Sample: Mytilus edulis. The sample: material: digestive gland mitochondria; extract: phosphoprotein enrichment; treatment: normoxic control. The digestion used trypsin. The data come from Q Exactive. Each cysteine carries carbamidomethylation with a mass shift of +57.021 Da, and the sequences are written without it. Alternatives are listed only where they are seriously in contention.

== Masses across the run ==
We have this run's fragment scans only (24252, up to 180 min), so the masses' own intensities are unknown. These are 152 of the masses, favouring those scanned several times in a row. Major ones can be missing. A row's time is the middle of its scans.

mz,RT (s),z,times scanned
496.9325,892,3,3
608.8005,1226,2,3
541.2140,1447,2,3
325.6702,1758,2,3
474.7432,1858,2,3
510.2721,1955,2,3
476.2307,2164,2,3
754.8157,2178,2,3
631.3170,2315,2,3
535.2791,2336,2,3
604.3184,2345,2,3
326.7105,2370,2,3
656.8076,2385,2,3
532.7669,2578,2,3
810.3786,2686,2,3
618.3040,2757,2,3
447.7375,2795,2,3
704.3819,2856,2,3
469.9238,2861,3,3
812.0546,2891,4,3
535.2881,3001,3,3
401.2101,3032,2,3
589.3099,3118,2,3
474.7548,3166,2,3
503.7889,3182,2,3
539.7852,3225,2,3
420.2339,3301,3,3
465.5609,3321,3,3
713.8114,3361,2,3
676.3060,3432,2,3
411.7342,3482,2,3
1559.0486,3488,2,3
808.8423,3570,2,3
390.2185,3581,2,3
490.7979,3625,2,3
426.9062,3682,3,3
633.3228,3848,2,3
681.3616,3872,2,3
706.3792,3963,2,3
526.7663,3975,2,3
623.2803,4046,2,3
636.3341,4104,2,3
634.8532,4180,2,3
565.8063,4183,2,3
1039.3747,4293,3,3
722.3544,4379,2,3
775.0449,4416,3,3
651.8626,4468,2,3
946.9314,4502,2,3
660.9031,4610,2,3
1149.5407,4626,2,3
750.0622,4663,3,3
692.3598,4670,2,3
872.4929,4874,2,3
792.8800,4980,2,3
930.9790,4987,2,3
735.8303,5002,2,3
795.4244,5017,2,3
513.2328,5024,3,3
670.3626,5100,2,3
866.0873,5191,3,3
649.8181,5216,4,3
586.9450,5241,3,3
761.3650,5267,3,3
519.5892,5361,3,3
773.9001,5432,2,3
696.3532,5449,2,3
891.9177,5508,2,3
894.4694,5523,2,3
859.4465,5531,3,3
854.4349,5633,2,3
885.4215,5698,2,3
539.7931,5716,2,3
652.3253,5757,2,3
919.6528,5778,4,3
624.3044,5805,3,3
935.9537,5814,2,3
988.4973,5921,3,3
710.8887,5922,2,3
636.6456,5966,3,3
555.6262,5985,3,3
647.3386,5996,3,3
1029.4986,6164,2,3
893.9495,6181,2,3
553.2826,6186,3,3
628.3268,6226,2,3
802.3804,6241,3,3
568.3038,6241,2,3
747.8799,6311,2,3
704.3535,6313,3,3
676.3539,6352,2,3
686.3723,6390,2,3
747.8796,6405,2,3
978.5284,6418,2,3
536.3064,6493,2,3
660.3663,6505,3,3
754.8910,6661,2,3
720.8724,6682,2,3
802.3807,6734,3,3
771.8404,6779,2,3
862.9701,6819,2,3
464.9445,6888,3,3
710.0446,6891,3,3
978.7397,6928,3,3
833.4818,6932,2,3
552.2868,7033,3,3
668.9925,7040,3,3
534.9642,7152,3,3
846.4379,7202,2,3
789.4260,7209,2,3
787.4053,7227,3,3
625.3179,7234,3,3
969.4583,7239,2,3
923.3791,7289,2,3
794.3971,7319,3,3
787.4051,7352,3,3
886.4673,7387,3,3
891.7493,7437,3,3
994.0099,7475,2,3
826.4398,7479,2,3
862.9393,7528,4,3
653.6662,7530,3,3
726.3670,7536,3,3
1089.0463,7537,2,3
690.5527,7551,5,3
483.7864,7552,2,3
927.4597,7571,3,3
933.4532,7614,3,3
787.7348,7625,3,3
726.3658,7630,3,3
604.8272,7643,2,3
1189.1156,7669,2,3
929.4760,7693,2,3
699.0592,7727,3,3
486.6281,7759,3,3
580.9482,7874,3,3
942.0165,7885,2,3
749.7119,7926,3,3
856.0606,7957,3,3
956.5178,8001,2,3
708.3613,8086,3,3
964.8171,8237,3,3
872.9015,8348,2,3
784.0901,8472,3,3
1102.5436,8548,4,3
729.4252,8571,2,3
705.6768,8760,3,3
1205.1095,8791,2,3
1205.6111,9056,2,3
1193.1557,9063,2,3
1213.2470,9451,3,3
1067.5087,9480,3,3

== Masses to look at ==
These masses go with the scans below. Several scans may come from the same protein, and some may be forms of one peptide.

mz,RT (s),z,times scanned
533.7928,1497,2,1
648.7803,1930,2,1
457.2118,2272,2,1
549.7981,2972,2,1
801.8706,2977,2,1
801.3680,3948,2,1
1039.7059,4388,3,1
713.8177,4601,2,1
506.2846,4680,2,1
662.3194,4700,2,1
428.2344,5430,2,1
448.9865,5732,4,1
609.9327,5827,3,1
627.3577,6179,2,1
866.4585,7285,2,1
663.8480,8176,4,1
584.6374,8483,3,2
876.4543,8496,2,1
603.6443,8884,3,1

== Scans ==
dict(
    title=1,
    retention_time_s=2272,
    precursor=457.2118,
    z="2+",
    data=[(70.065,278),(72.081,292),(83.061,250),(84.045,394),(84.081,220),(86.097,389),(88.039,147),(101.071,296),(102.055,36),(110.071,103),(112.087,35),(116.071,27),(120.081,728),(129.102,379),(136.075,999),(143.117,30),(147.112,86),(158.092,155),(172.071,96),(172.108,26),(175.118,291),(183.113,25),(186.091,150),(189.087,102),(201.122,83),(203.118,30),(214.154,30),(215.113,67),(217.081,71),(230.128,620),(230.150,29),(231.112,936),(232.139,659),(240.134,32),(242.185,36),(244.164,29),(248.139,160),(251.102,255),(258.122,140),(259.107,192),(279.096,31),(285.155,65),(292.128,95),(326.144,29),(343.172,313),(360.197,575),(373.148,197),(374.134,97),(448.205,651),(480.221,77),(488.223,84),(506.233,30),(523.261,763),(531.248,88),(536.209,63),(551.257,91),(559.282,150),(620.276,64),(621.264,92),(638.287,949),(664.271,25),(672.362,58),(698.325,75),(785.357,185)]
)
Leading candidate: QFDYQGR
Certainty: firm
Assigned peaks: 84.045 is imm Q-NH3 | 88.039 is imm D | 101.071 is a1 | 112.087 is imm R-NH3 | 120.081 is imm F | 136.075 is imm Y | 158.092 is y1-NH3 | 175.118 is y1 | 215.113 is y2-NH3 | 232.139 is y2 | 248.139 is a2 | 251.102 is int DY-CO | 258.122 is b2-H2O | 259.107 is b2-NH3 | 279.096 is int DY | 292.128 is int YQ | 343.172 is y3-NH3 | 360.197 is y3 | 373.148 is b3-H2O | 374.134 is b3-NH3 | 448.205 is parent-H2O++ | 506.233 is y4-NH3 | 523.261 is y4 | 536.209 is b4-H2O | 620.276 is y5-H2O | 621.264 is y5-NH3 | 638.287 is y5 | 664.271 is b5-H2O | 785.357 is y6

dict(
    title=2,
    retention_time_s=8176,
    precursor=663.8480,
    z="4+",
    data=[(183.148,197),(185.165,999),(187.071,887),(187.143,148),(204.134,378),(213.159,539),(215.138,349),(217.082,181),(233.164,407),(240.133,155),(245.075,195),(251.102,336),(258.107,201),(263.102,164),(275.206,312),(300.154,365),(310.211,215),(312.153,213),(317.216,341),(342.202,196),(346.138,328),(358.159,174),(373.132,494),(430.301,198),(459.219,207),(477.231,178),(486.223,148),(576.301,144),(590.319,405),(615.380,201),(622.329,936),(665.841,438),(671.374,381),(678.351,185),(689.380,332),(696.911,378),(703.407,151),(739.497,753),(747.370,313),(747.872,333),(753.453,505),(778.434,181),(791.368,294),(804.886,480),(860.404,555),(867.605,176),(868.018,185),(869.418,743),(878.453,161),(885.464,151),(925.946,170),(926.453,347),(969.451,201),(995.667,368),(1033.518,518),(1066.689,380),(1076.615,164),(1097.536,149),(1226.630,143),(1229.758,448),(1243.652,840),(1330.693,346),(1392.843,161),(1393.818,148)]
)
Leading candidate: IVLFDTLLEDYSPLNKEEEEKK
Certainty: firm
Assigned peaks: 185.165 is a2 | 213.159 is b2 | 275.206 is y2 | 358.159 is int LED | 477.231 is int LFDT | 622.329 is y10++ | 665.841 is y11++ | 671.374 is b6-H2O | 689.380 is b6 | 747.370 is y12++ | 747.872 is y12++ isotope | 791.368 is y6 | 804.886 is y13++ | 860.404 is y14-H2O++ | 869.418 is y14++ | 925.946 is y15++ | 926.453 is y15++ isotope | 1033.518 is y8 | 1226.630 is y10-NH3 | 1243.652 is y10 | 1330.693 is y11
Likely also present: DAADLLYYAQKPLVIIGK (3+), giving 187.071 is b2 | 204.134 is y2 | 258.107 is b3 | 317.216 is y3 | 373.132 is b4 | 430.301 is y4 | 1066.689 is y10 | 1229.758 is y11

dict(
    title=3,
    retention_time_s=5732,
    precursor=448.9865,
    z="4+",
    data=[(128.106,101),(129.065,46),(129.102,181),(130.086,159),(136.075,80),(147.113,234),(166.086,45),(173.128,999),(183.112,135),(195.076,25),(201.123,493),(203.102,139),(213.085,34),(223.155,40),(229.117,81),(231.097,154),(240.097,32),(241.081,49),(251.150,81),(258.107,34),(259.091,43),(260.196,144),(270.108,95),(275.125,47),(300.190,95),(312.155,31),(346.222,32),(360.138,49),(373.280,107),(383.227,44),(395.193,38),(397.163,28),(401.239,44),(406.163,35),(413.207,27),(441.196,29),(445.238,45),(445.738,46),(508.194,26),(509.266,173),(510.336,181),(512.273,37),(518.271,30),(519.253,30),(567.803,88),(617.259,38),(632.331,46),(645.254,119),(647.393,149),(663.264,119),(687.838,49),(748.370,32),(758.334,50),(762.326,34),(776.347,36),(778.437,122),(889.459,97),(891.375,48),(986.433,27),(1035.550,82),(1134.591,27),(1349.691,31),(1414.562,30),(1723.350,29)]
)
Leading candidate: SLVTEEVEQMHHILK
Certainty: firm
Assigned peaks: 129.102 is y1-H2O | 130.086 is y1-NH3 | 147.113 is y1 | 173.128 is a2 | 183.112 is b2-H2O | 201.123 is b2 | 203.102 is int TE-CO | 213.085 is int TE-H2O | 223.155 is int HI-CO | 229.117 is int EV | 231.097 is int TE | 240.097 is int EQ-H2O | 241.081 is int EE-H2O | 251.150 is int HI | 258.107 is int EQ | 259.091 is int EE | 260.196 is y2 | 275.125 is int HH | 300.190 is b3 | 360.138 is int TEE | 373.280 is y3 | 383.227 is b4-H2O | 397.163 is int QMH | 401.239 is b4 | 406.163 is int MHH | 445.238 is y7-NH3++ | 445.738 is y7-NH3++ isotope | 509.266 is y8-H2O++ | 510.336 is y4 | 512.273 is b5-H2O | 518.271 is y8++ | 567.803 is y9++ | 632.331 is y10++ | 647.393 is y5 | 687.838 is y11-H2O++ | 778.437 is y6 | 889.459 is y7-NH3 | 1035.550 is y8 | 1134.591 is y9

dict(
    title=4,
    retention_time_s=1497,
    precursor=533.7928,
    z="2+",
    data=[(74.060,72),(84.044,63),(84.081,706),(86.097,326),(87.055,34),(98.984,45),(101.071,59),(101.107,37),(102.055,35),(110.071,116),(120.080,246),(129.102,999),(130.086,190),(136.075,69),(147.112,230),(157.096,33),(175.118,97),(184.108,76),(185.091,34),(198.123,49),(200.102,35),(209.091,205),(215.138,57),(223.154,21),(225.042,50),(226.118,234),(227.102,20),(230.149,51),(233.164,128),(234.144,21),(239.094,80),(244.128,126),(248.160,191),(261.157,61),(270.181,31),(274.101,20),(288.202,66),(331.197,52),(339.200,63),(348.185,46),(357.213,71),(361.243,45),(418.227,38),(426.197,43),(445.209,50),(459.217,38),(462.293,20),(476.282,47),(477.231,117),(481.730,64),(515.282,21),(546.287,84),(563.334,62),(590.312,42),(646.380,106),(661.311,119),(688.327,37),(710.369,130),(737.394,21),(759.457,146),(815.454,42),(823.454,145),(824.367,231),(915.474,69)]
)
Leading candidate: DKLM[Oxidation]TTITK
Certainty: firm
Assigned peaks: 74.060 is imm T | 84.081 is imm K-NH3 | 86.097 is imm L/I | 101.107 is imm K | 129.102 is y1-H2O | 130.086 is y1-NH3 | 147.112 is y1 | 226.118 is b2-H2O | 227.102 is b2-NH3 | 230.149 is y2-H2O | 244.128 is b2 | 248.160 is y2 | 339.200 is b3-H2O | 357.213 is b3 | 361.243 is y3 | 462.293 is y4 | 476.282 is y8++ | 563.334 is y5 | 688.327 is b6-H2O | 710.369 is y6 | 759.457 is y7-CH4SO | 823.454 is y7

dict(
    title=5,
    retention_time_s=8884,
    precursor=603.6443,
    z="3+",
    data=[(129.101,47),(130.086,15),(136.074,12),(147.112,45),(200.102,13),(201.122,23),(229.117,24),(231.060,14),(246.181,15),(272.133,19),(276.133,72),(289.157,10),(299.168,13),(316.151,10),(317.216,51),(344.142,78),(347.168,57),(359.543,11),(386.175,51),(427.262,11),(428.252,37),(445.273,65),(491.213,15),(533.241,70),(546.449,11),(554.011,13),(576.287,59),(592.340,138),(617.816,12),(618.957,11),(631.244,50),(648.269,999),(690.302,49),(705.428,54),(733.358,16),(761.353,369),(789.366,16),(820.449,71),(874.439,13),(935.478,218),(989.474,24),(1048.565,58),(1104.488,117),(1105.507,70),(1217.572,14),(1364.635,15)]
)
Leading candidate: RDNFDIIDDLFQAVK
Certainty: firm
Assigned peaks: 129.101 is y1-H2O | 130.086 is y1-NH3 | 147.112 is y1 | 200.102 is int QA | 201.122 is int DI-CO | 229.117 is int DI | 231.060 is int DD | 246.181 is y2 | 272.133 is b2 | 276.133 is int FQ | 299.168 is int QAV | 317.216 is y3 | 344.142 is int IDD | 347.168 is int FQA | 386.175 is b3 | 427.262 is y4-H2O | 428.252 is y4-NH3 | 445.273 is y4 | 491.213 is int DDLF | 533.241 is b4 | 592.340 is y5 | 631.244 is b5-NH3 | 648.269 is b5 | 705.428 is y6 | 733.358 is a6 | 761.353 is b6 | 820.449 is y7 | 874.439 is b7 | 935.478 is y8 | 989.474 is b8 | 1048.565 is y9 | 1104.488 is b9 | 1217.572 is b10 | 1364.635 is b11

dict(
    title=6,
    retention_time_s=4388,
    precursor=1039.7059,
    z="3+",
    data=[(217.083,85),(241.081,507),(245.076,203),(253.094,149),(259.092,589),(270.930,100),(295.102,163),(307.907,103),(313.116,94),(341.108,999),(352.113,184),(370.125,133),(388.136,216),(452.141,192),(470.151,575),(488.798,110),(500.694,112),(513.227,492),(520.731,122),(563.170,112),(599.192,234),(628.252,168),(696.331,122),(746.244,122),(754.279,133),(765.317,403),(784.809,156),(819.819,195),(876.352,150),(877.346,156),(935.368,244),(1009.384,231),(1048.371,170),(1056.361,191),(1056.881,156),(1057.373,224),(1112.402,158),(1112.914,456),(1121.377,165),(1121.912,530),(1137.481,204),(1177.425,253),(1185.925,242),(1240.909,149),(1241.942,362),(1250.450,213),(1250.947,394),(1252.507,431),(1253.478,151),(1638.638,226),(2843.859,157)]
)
Leading candidate: no peptide assigned

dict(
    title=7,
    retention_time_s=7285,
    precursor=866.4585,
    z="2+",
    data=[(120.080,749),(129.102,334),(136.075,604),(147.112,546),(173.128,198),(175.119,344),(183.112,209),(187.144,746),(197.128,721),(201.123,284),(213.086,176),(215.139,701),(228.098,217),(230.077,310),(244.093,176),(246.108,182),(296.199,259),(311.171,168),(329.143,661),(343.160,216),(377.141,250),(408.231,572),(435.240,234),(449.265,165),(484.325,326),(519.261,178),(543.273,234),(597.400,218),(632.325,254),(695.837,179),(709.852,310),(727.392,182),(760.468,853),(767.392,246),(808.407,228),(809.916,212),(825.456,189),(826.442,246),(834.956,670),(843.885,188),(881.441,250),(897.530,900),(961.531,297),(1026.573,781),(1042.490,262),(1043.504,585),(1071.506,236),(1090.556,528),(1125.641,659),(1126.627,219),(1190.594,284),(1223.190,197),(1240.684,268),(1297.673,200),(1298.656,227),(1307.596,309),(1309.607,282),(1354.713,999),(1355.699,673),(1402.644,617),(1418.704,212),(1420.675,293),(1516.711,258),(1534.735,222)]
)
Leading candidate: ITVNDVEHYLIIM[Oxidation]R
Certainty: firm
Assigned peaks: 136.075 is imm Y | 175.119 is y1 | 187.144 is a2 | 197.128 is b2-H2O | 215.139 is b2 | 296.199 is b3-H2O | 329.143 is int VND | 435.240 is y3 | 484.325 is y4-CH4SO | 543.273 is b5 | 709.852 is y11++ | 760.468 is y6-CH4SO | 809.916 is y13++ | 897.530 is y7-CH4SO | 961.531 is y7 | 1026.573 is y8-CH4SO | 1071.506 is b9 | 1090.556 is y8 | 1125.641 is y9-CH4SO | 1297.673 is b11 | 1354.713 is y11-CH4SO | 1418.704 is y11

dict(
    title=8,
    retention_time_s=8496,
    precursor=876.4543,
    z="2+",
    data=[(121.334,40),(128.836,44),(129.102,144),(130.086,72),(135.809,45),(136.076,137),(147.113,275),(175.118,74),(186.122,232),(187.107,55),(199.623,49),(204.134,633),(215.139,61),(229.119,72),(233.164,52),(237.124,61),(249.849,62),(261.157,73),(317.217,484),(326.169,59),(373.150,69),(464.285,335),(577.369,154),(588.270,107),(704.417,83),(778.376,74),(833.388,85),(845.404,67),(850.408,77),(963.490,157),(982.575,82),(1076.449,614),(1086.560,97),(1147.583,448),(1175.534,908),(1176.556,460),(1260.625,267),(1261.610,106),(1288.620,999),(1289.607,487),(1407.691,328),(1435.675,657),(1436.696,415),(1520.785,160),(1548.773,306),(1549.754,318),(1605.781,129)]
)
Leading candidate: DNDFIRDEAVLFLGK
Certainty: firm
Assigned peaks: 129.102 is y1-H2O | 130.086 is y1-NH3 | 147.113 is y1 | 186.122 is y2-H2O | 187.107 is y2-NH3 | 204.134 is y2 | 233.164 is int FI-CO | 261.157 is int FI | 317.217 is y3 | 464.285 is y4 | 577.369 is y5 | 588.270 is b10++ | 1076.449 is b9 | 1175.534 is b10 | 1260.625 is a11 | 1288.620 is b11 | 1407.691 is a12 | 1435.675 is b12 | 1548.773 is b13 | 1605.781 is b14

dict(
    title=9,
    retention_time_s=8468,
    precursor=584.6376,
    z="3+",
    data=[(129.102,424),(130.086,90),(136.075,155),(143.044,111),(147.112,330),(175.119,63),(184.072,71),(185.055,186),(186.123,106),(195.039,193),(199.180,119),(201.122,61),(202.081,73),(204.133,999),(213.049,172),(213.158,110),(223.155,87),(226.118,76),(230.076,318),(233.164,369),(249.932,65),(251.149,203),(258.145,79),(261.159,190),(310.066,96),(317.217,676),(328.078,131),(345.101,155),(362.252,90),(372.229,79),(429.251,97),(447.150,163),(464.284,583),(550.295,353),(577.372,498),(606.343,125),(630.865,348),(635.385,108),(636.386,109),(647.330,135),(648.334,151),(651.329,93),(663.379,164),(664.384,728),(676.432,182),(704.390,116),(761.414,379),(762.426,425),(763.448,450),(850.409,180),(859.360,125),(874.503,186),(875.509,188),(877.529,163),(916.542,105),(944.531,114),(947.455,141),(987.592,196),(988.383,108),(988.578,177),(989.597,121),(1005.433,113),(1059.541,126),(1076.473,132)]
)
The same neutral mass as scan 8, in a different charge state and at about the same time. Recurring here: scan 8's b9, y1, y2, y3, y4 and y5.
Leading candidate: DNDFIRDEAVLFLGK
Certainty: firm
Assigned peaks: 129.102 is y1-H2O | 130.086 is y1-NH3 | 147.112 is y1 | 186.123 is y2-H2O | 202.081 is a2 | 204.133 is y2 | 213.049 is b2-NH3 | 230.076 is b2 | 317.217 is y3 | 328.078 is b3-NH3 | 345.101 is b3 | 464.284 is y4 | 577.372 is y5 | 630.865 is y11++ | 676.432 is y6 | 704.390 is y12++ | 859.360 is b7-NH3 | 988.383 is b8-NH3 | 1005.433 is b8 | 1076.473 is b9

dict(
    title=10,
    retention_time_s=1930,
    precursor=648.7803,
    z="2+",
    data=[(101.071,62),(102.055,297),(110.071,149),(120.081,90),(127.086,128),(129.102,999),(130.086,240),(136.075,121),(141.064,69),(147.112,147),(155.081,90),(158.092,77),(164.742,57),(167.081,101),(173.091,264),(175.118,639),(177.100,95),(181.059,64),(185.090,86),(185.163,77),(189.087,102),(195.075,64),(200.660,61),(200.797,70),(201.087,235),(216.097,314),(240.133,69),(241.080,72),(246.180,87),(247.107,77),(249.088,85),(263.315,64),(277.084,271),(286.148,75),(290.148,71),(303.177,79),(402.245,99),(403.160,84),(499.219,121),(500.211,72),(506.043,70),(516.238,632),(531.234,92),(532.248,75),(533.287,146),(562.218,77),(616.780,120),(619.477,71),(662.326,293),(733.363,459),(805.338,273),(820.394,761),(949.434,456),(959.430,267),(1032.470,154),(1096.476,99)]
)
Leading candidate: AEM[Oxidation]ESAEMVQR
Certainty: firm
Assigned peaks: 101.071 is imm Q | 102.055 is imm E | 158.092 is y1-NH3 | 173.091 is a2 | 175.118 is y1 | 201.087 is b2 | 286.148 is y2-NH3 | 303.177 is y2 | 402.245 is y3 | 533.287 is y4 | 616.780 is parent-CH4SO++ | 662.326 is y5 | 733.363 is y6 | 820.394 is y7 | 949.434 is y8 | 1032.470 is y9-CH4SO | 1096.476 is y9

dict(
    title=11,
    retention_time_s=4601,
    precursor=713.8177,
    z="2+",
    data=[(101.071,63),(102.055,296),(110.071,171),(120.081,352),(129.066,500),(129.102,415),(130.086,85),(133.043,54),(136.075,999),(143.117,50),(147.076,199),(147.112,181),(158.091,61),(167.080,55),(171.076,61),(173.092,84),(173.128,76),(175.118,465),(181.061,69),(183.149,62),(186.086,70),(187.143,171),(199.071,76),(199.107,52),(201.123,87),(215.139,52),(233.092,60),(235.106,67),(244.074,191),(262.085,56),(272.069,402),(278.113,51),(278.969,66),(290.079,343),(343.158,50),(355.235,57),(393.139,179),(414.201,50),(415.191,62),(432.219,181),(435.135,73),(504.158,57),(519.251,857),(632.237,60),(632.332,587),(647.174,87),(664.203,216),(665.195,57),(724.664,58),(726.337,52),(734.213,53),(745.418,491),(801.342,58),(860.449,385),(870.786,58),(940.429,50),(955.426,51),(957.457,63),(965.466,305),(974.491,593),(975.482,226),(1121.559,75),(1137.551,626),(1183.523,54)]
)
Leading candidate: ECYNDLLSQER
Certainty: firm
Assigned peaks: 101.071 is imm Q | 102.055 is a1 | 133.043 is imm C(cam) | 136.075 is imm Y | 158.091 is y1-NH3 | 173.128 is int LS-CO | 175.118 is y1 | 201.123 is int LS | 262.085 is a2 | 272.069 is b2-H2O | 278.113 is int YN | 290.079 is b2 | 343.158 is int NDL | 393.139 is int YND | 415.191 is y3-NH3 | 432.219 is y3 | 435.135 is b3-H2O | 519.251 is y4 | 632.332 is y5 | 664.203 is b5-H2O | 745.418 is y6 | 860.449 is y7 | 957.457 is y8-NH3 | 974.491 is y8 | 1137.551 is y9

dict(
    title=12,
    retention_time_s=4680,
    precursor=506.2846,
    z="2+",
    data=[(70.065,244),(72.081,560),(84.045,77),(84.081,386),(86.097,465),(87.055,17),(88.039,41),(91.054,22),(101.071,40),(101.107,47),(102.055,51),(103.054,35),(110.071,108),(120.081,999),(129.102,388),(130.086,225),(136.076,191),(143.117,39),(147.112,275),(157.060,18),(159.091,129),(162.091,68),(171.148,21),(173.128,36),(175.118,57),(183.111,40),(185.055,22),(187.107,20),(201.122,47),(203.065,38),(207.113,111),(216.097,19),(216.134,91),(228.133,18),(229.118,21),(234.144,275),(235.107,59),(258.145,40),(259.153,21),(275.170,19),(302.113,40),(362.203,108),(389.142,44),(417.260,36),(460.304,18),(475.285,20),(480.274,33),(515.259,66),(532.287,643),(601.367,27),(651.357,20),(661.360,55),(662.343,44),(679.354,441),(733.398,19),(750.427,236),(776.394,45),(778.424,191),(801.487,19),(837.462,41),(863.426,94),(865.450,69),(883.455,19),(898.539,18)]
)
Leading candidate: RFLDFVSK
Certainty: firm
Assigned peaks: 72.081 is imm V | 84.081 is imm K-NH3 | 86.097 is imm L/I | 88.039 is imm D | 101.107 is imm K | 120.081 is imm F | 129.102 is y1-H2O | 130.086 is y1-NH3 | 147.112 is y1 | 187.107 is int VS | 201.122 is int LD-CO | 216.134 is y2-H2O | 229.118 is int LD | 234.144 is y2 | 417.260 is b3 | 515.259 is b4-NH3 | 532.287 is b4 | 651.357 is a5 | 679.354 is b5 | 750.427 is a6 | 778.424 is b6 | 837.462 is a7 | 865.450 is b7

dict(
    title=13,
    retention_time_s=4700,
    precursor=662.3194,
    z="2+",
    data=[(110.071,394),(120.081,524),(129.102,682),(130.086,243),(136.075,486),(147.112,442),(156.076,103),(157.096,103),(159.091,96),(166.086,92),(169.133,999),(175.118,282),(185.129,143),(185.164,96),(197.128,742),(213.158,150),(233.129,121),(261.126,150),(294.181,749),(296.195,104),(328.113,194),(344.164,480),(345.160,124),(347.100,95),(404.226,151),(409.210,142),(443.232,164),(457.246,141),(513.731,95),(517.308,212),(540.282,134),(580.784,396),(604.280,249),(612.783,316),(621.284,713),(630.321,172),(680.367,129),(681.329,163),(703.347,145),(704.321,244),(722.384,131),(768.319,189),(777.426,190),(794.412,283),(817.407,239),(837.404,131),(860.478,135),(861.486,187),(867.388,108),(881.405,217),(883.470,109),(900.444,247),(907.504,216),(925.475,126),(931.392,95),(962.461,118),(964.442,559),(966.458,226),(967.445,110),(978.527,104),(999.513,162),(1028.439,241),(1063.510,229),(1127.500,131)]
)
Leading candidate: VPVM[Oxidation]LM[Oxidation]PDDFK
Certainty: firm
Assigned peaks: 120.081 is imm F | 129.102 is y1-H2O | 130.086 is y1-NH3 | 147.112 is y1 | 169.133 is a2 | 197.128 is b2 | 261.126 is int M[Oxidation]L | 294.181 is y2 | 296.195 is b3 | 328.113 is int PDD | 344.164 is int PVM[Oxidation] | 409.210 is y3 | 443.232 is b4 | 457.246 is int PVM[Oxidation]L | 580.784 is y10-CH4SO++ | 604.280 is y10-NH3++ | 612.783 is y10++ | 621.284 is y5 | 630.321 is parent-CH4SO++ | 703.347 is b6 | 704.321 is y6-CH4SO | 768.319 is y6 | 817.407 is y7-CH4SO | 881.405 is y7 | 964.442 is y8-CH4SO | 966.458 is b9-CH4SO | 1028.439 is y8 | 1063.510 is y9-CH4SO | 1127.500 is y9

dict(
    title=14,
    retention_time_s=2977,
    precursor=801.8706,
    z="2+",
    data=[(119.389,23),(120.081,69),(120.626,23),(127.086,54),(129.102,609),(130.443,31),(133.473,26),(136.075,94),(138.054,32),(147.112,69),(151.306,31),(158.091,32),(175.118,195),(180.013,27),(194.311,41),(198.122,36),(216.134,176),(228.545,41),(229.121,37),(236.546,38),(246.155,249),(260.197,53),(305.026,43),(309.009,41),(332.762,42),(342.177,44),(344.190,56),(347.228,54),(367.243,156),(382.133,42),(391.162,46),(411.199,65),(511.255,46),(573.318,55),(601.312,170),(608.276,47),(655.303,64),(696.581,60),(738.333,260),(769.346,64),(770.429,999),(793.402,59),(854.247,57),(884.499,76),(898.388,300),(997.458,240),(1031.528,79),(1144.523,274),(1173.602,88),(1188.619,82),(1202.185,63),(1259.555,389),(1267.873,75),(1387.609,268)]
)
Leading candidate: SKQDFVENYSETR
Certainty: firm
Assigned peaks: 120.081 is imm F | 136.075 is imm Y | 158.091 is y1-NH3 | 175.118 is y1 | 198.122 is b2-H2O | 216.134 is b2 | 344.190 is b3 | 391.162 is int QDF | 655.303 is y5 | 769.346 is y6 | 898.388 is y7 | 997.458 is y8 | 1144.523 is y9 | 1259.555 is y10 | 1387.609 is y11

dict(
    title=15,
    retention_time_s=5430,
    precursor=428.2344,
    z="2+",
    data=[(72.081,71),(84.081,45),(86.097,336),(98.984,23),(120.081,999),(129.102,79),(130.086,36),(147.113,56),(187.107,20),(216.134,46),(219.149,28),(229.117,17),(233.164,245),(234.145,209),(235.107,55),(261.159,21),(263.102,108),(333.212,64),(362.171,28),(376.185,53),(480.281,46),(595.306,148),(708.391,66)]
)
Compared with scan 12, this peptide measures about 156.10 Da lighter. The peaks in common include that scan's y1 and y2. Shifted by that mass: that scan's b3 to 261.159 (b2 here), b4 to 376.185 (b3 here).
Leading candidate: FLDFVSK
Certainty: firm
Assigned peaks: 72.081 is imm V | 84.081 is imm K-NH3 | 86.097 is imm L/I | 120.081 is imm F | 129.102 is y1-H2O | 130.086 is y1-NH3 | 147.113 is y1 | 187.107 is int VS | 216.134 is y2-H2O | 229.117 is int LD | 233.164 is a2 | 234.145 is y2 | 235.107 is int DF-CO | 261.159 is b2 | 263.102 is int DF | 333.212 is y3 | 362.171 is int DFV | 376.185 is b3 | 480.281 is y4 | 595.306 is y5 | 708.391 is y6

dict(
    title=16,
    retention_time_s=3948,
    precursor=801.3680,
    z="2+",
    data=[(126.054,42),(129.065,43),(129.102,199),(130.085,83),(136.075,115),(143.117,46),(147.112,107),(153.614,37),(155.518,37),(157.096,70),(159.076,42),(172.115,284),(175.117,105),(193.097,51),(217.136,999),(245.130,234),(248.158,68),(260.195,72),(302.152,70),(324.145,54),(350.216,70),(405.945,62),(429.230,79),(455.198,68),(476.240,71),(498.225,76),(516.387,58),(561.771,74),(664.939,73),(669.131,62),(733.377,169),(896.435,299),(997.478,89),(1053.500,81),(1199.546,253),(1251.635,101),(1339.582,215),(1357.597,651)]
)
Leading candidate: MIGTSDTYTQEDIK
Certainty: firm
Assigned peaks: 129.102 is y1-H2O | 130.085 is y1-NH3 | 136.075 is imm Y | 147.112 is y1 | 159.076 is int GT | 217.136 is a2 | 245.130 is b2 | 260.195 is y2 | 302.152 is b3 | 733.377 is y6 | 896.435 is y7 | 997.478 is y8 | 1199.546 is y10 | 1339.582 is y12-H2O | 1357.597 is y12

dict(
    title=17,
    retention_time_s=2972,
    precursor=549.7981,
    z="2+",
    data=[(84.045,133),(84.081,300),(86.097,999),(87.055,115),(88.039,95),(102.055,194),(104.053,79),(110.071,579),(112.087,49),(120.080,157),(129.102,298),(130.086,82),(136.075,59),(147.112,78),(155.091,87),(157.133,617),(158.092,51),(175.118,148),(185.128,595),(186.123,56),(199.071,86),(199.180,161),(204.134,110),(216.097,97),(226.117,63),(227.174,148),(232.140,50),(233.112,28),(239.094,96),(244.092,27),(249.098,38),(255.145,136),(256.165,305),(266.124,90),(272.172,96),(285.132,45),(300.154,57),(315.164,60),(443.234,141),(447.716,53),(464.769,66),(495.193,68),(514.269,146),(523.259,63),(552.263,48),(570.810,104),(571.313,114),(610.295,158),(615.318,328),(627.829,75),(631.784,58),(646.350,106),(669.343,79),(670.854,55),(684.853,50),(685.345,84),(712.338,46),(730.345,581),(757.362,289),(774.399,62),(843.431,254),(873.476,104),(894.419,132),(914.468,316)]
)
Leading candidate: ALALDTAGNPR
Certainty: firm
Assigned peaks: 86.097 is imm L/I | 87.055 is imm N | 88.039 is imm D | 112.087 is imm R-NH3 | 157.133 is a2 | 158.092 is y1-NH3 | 175.118 is y1 | 185.128 is b2 | 255.145 is y2-NH3 | 256.165 is b3 | 272.172 is y2 | 300.154 is int ALD | 443.234 is y4 | 514.269 is y5 | 615.318 is y6 | 712.338 is y7-H2O | 730.345 is y7 | 843.431 is y8 | 914.468 is y9

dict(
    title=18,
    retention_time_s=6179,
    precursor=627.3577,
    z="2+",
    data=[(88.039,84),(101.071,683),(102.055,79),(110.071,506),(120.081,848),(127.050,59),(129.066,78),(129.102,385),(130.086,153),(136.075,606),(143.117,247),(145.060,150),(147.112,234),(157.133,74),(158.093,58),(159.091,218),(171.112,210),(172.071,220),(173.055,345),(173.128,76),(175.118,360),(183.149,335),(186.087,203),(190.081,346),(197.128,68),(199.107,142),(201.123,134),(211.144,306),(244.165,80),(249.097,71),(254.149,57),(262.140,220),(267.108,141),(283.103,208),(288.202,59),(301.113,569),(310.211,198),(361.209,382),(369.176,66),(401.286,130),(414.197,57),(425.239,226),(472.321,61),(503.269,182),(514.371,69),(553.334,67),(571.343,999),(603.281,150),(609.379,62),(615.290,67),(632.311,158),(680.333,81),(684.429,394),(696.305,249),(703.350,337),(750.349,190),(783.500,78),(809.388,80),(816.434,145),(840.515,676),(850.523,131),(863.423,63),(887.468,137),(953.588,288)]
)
Leading candidate: DGQLGVLPIVDK
Certainty: firm
Assigned peaks: 88.039 is a1 | 101.071 is imm Q | 129.102 is y1-H2O | 130.086 is y1-NH3 | 145.060 is a2 | 147.112 is y1 | 173.055 is b2 | 262.140 is y2 | 283.103 is b3-H2O | 301.113 is b3 | 310.211 is int VLP | 361.209 is y3 | 414.197 is b4 | 425.239 is int PIVD | 553.334 is y5-H2O | 571.343 is y5 | 684.429 is y6 | 783.500 is y7 | 840.515 is y8 | 953.588 is y9

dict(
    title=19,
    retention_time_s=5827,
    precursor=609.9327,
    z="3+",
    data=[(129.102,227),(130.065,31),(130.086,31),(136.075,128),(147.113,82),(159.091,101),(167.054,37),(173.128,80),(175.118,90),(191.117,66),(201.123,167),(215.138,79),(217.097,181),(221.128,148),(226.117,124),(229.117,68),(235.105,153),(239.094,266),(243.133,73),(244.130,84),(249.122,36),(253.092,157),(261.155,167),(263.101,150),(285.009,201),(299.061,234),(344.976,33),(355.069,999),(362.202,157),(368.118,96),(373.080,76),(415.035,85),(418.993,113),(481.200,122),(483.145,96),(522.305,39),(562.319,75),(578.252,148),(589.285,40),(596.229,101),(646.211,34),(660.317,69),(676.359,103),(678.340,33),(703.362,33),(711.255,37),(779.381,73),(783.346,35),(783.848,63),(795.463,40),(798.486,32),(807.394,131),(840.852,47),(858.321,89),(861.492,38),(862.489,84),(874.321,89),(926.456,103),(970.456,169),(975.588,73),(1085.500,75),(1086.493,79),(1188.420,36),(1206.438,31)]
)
Leading candidate: FDIDDHDYMNSLTNK
Certainty: firm
Assigned peaks: 129.102 is y1-H2O | 130.086 is y1-NH3 | 136.075 is imm Y | 147.113 is y1 | 235.105 is a2 | 244.130 is y2-NH3 | 261.155 is y2 | 263.101 is b2 | 362.202 is y3 | 368.118 is int DDH | 481.200 is int IDDH | 483.145 is int DDHD | 562.319 is y5 | 676.359 is y6 | 783.346 is y13++ | 783.848 is y13++ isotope | 807.394 is y7 | 840.852 is y14++ | 858.321 is b7 | 970.456 is y8 | 1085.500 is y9

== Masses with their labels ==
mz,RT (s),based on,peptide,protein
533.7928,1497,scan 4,DKLM[Oxidation]TTITK,1-phosphatidylinositol-5-phosphate 4-kinase (A0A8S3UTM7)
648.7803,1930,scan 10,AEM[Oxidation]ESAEMVQR,1-phosphatidylinositol-5-phosphate 4-kinase (A0A8S3UTM7)
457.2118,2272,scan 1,QFDYQGR,GPR158/179 extracellular domain-containing protein (A0A8S3UBG0)
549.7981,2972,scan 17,ALALDTAGNPR,GPR158/179 extracellular domain-containing protein (A0A8S3UBG0)
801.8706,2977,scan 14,SKQDFVENYSETR,ARHGAP5 (A0A8S3RMI4)
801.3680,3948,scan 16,MIGTSDTYTQEDIK,ARHGAP5 (A0A8S3RMI4)
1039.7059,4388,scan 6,unlabelled,-
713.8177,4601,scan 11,ECYNDLLSQER,ARHGAP5 (A0A8S3RMI4)
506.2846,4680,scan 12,RFLDFVSK,1-phosphatidylinositol-5-phosphate 4-kinase (A0A8S3UTM7)
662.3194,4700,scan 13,VPVM[Oxidation]LM[Oxidation]PDDFK,1-phosphatidylinositol-5-phosphate 4-kinase (A0A8S3UTM7)
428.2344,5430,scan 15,FLDFVSK,1-phosphatidylinositol-5-phosphate 4-kinase (A0A8S3UTM7)
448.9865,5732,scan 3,SLVTEEVEQMHHILK,1-phosphatidylinositol-5-phosphate 4-kinase (A0A8S3UTM7)
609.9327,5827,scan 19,FDIDDHDYMNSLTNK,1-phosphatidylinositol-5-phosphate 4-kinase (A0A8S3UTM7)
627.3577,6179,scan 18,DGQLGVLPIVDK,GPR158/179 extracellular domain-containing protein (A0A8S3UBG0)
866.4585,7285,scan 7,ITVNDVEHYLIIM[Oxidation]R,1-phosphatidylinositol-5-phosphate 4-kinase (A0A8S3UTM7)
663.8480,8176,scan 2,IVLFDTLLEDYSPLNKEEEEKK,CAAX prenyl protease (A0A8S3TYI6)
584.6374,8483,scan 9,DNDFIRDEAVLFLGK,1-phosphatidylinositol-5-phosphate 4-kinase (A0A8S3UTM7)
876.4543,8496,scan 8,DNDFIRDEAVLFLGK,1-phosphatidylinositol-5-phosphate 4-kinase (A0A8S3UTM7)
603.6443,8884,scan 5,RDNFDIIDDLFQAVK,GPR158/179 extracellular domain-containing protein (A0A8S3UBG0)

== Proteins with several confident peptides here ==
- Scans 1, 5, 17 and 18: 4 peptides of GPR158/179 extracellular domain-containing protein (MEDL_55765, A0A8S3UBG0). These scans cover residues 3-17, 383-394, 530-536 and 620-630 of its 850 residues.
- Scans 3, 4, 7, 8, 9, 10, 12, 13, 15 and 19: 9 peptides of 1-phosphatidylinositol-5-phosphate 4-kinase (MEDL_59302, A0A8S3UTM7). These scans cover residues 46-56, 94-108, 135-149, 195-208, 246-260, 264-272, 297-307 and 414-421 of its 424 residues.
- Scans 11, 14 and 16: 3 peptides of ARHGAP5 (MEDL_21869, A0A8S3RMI4). These scans cover residues 392-404, 466-476 and 509-522 of its 1408 residues.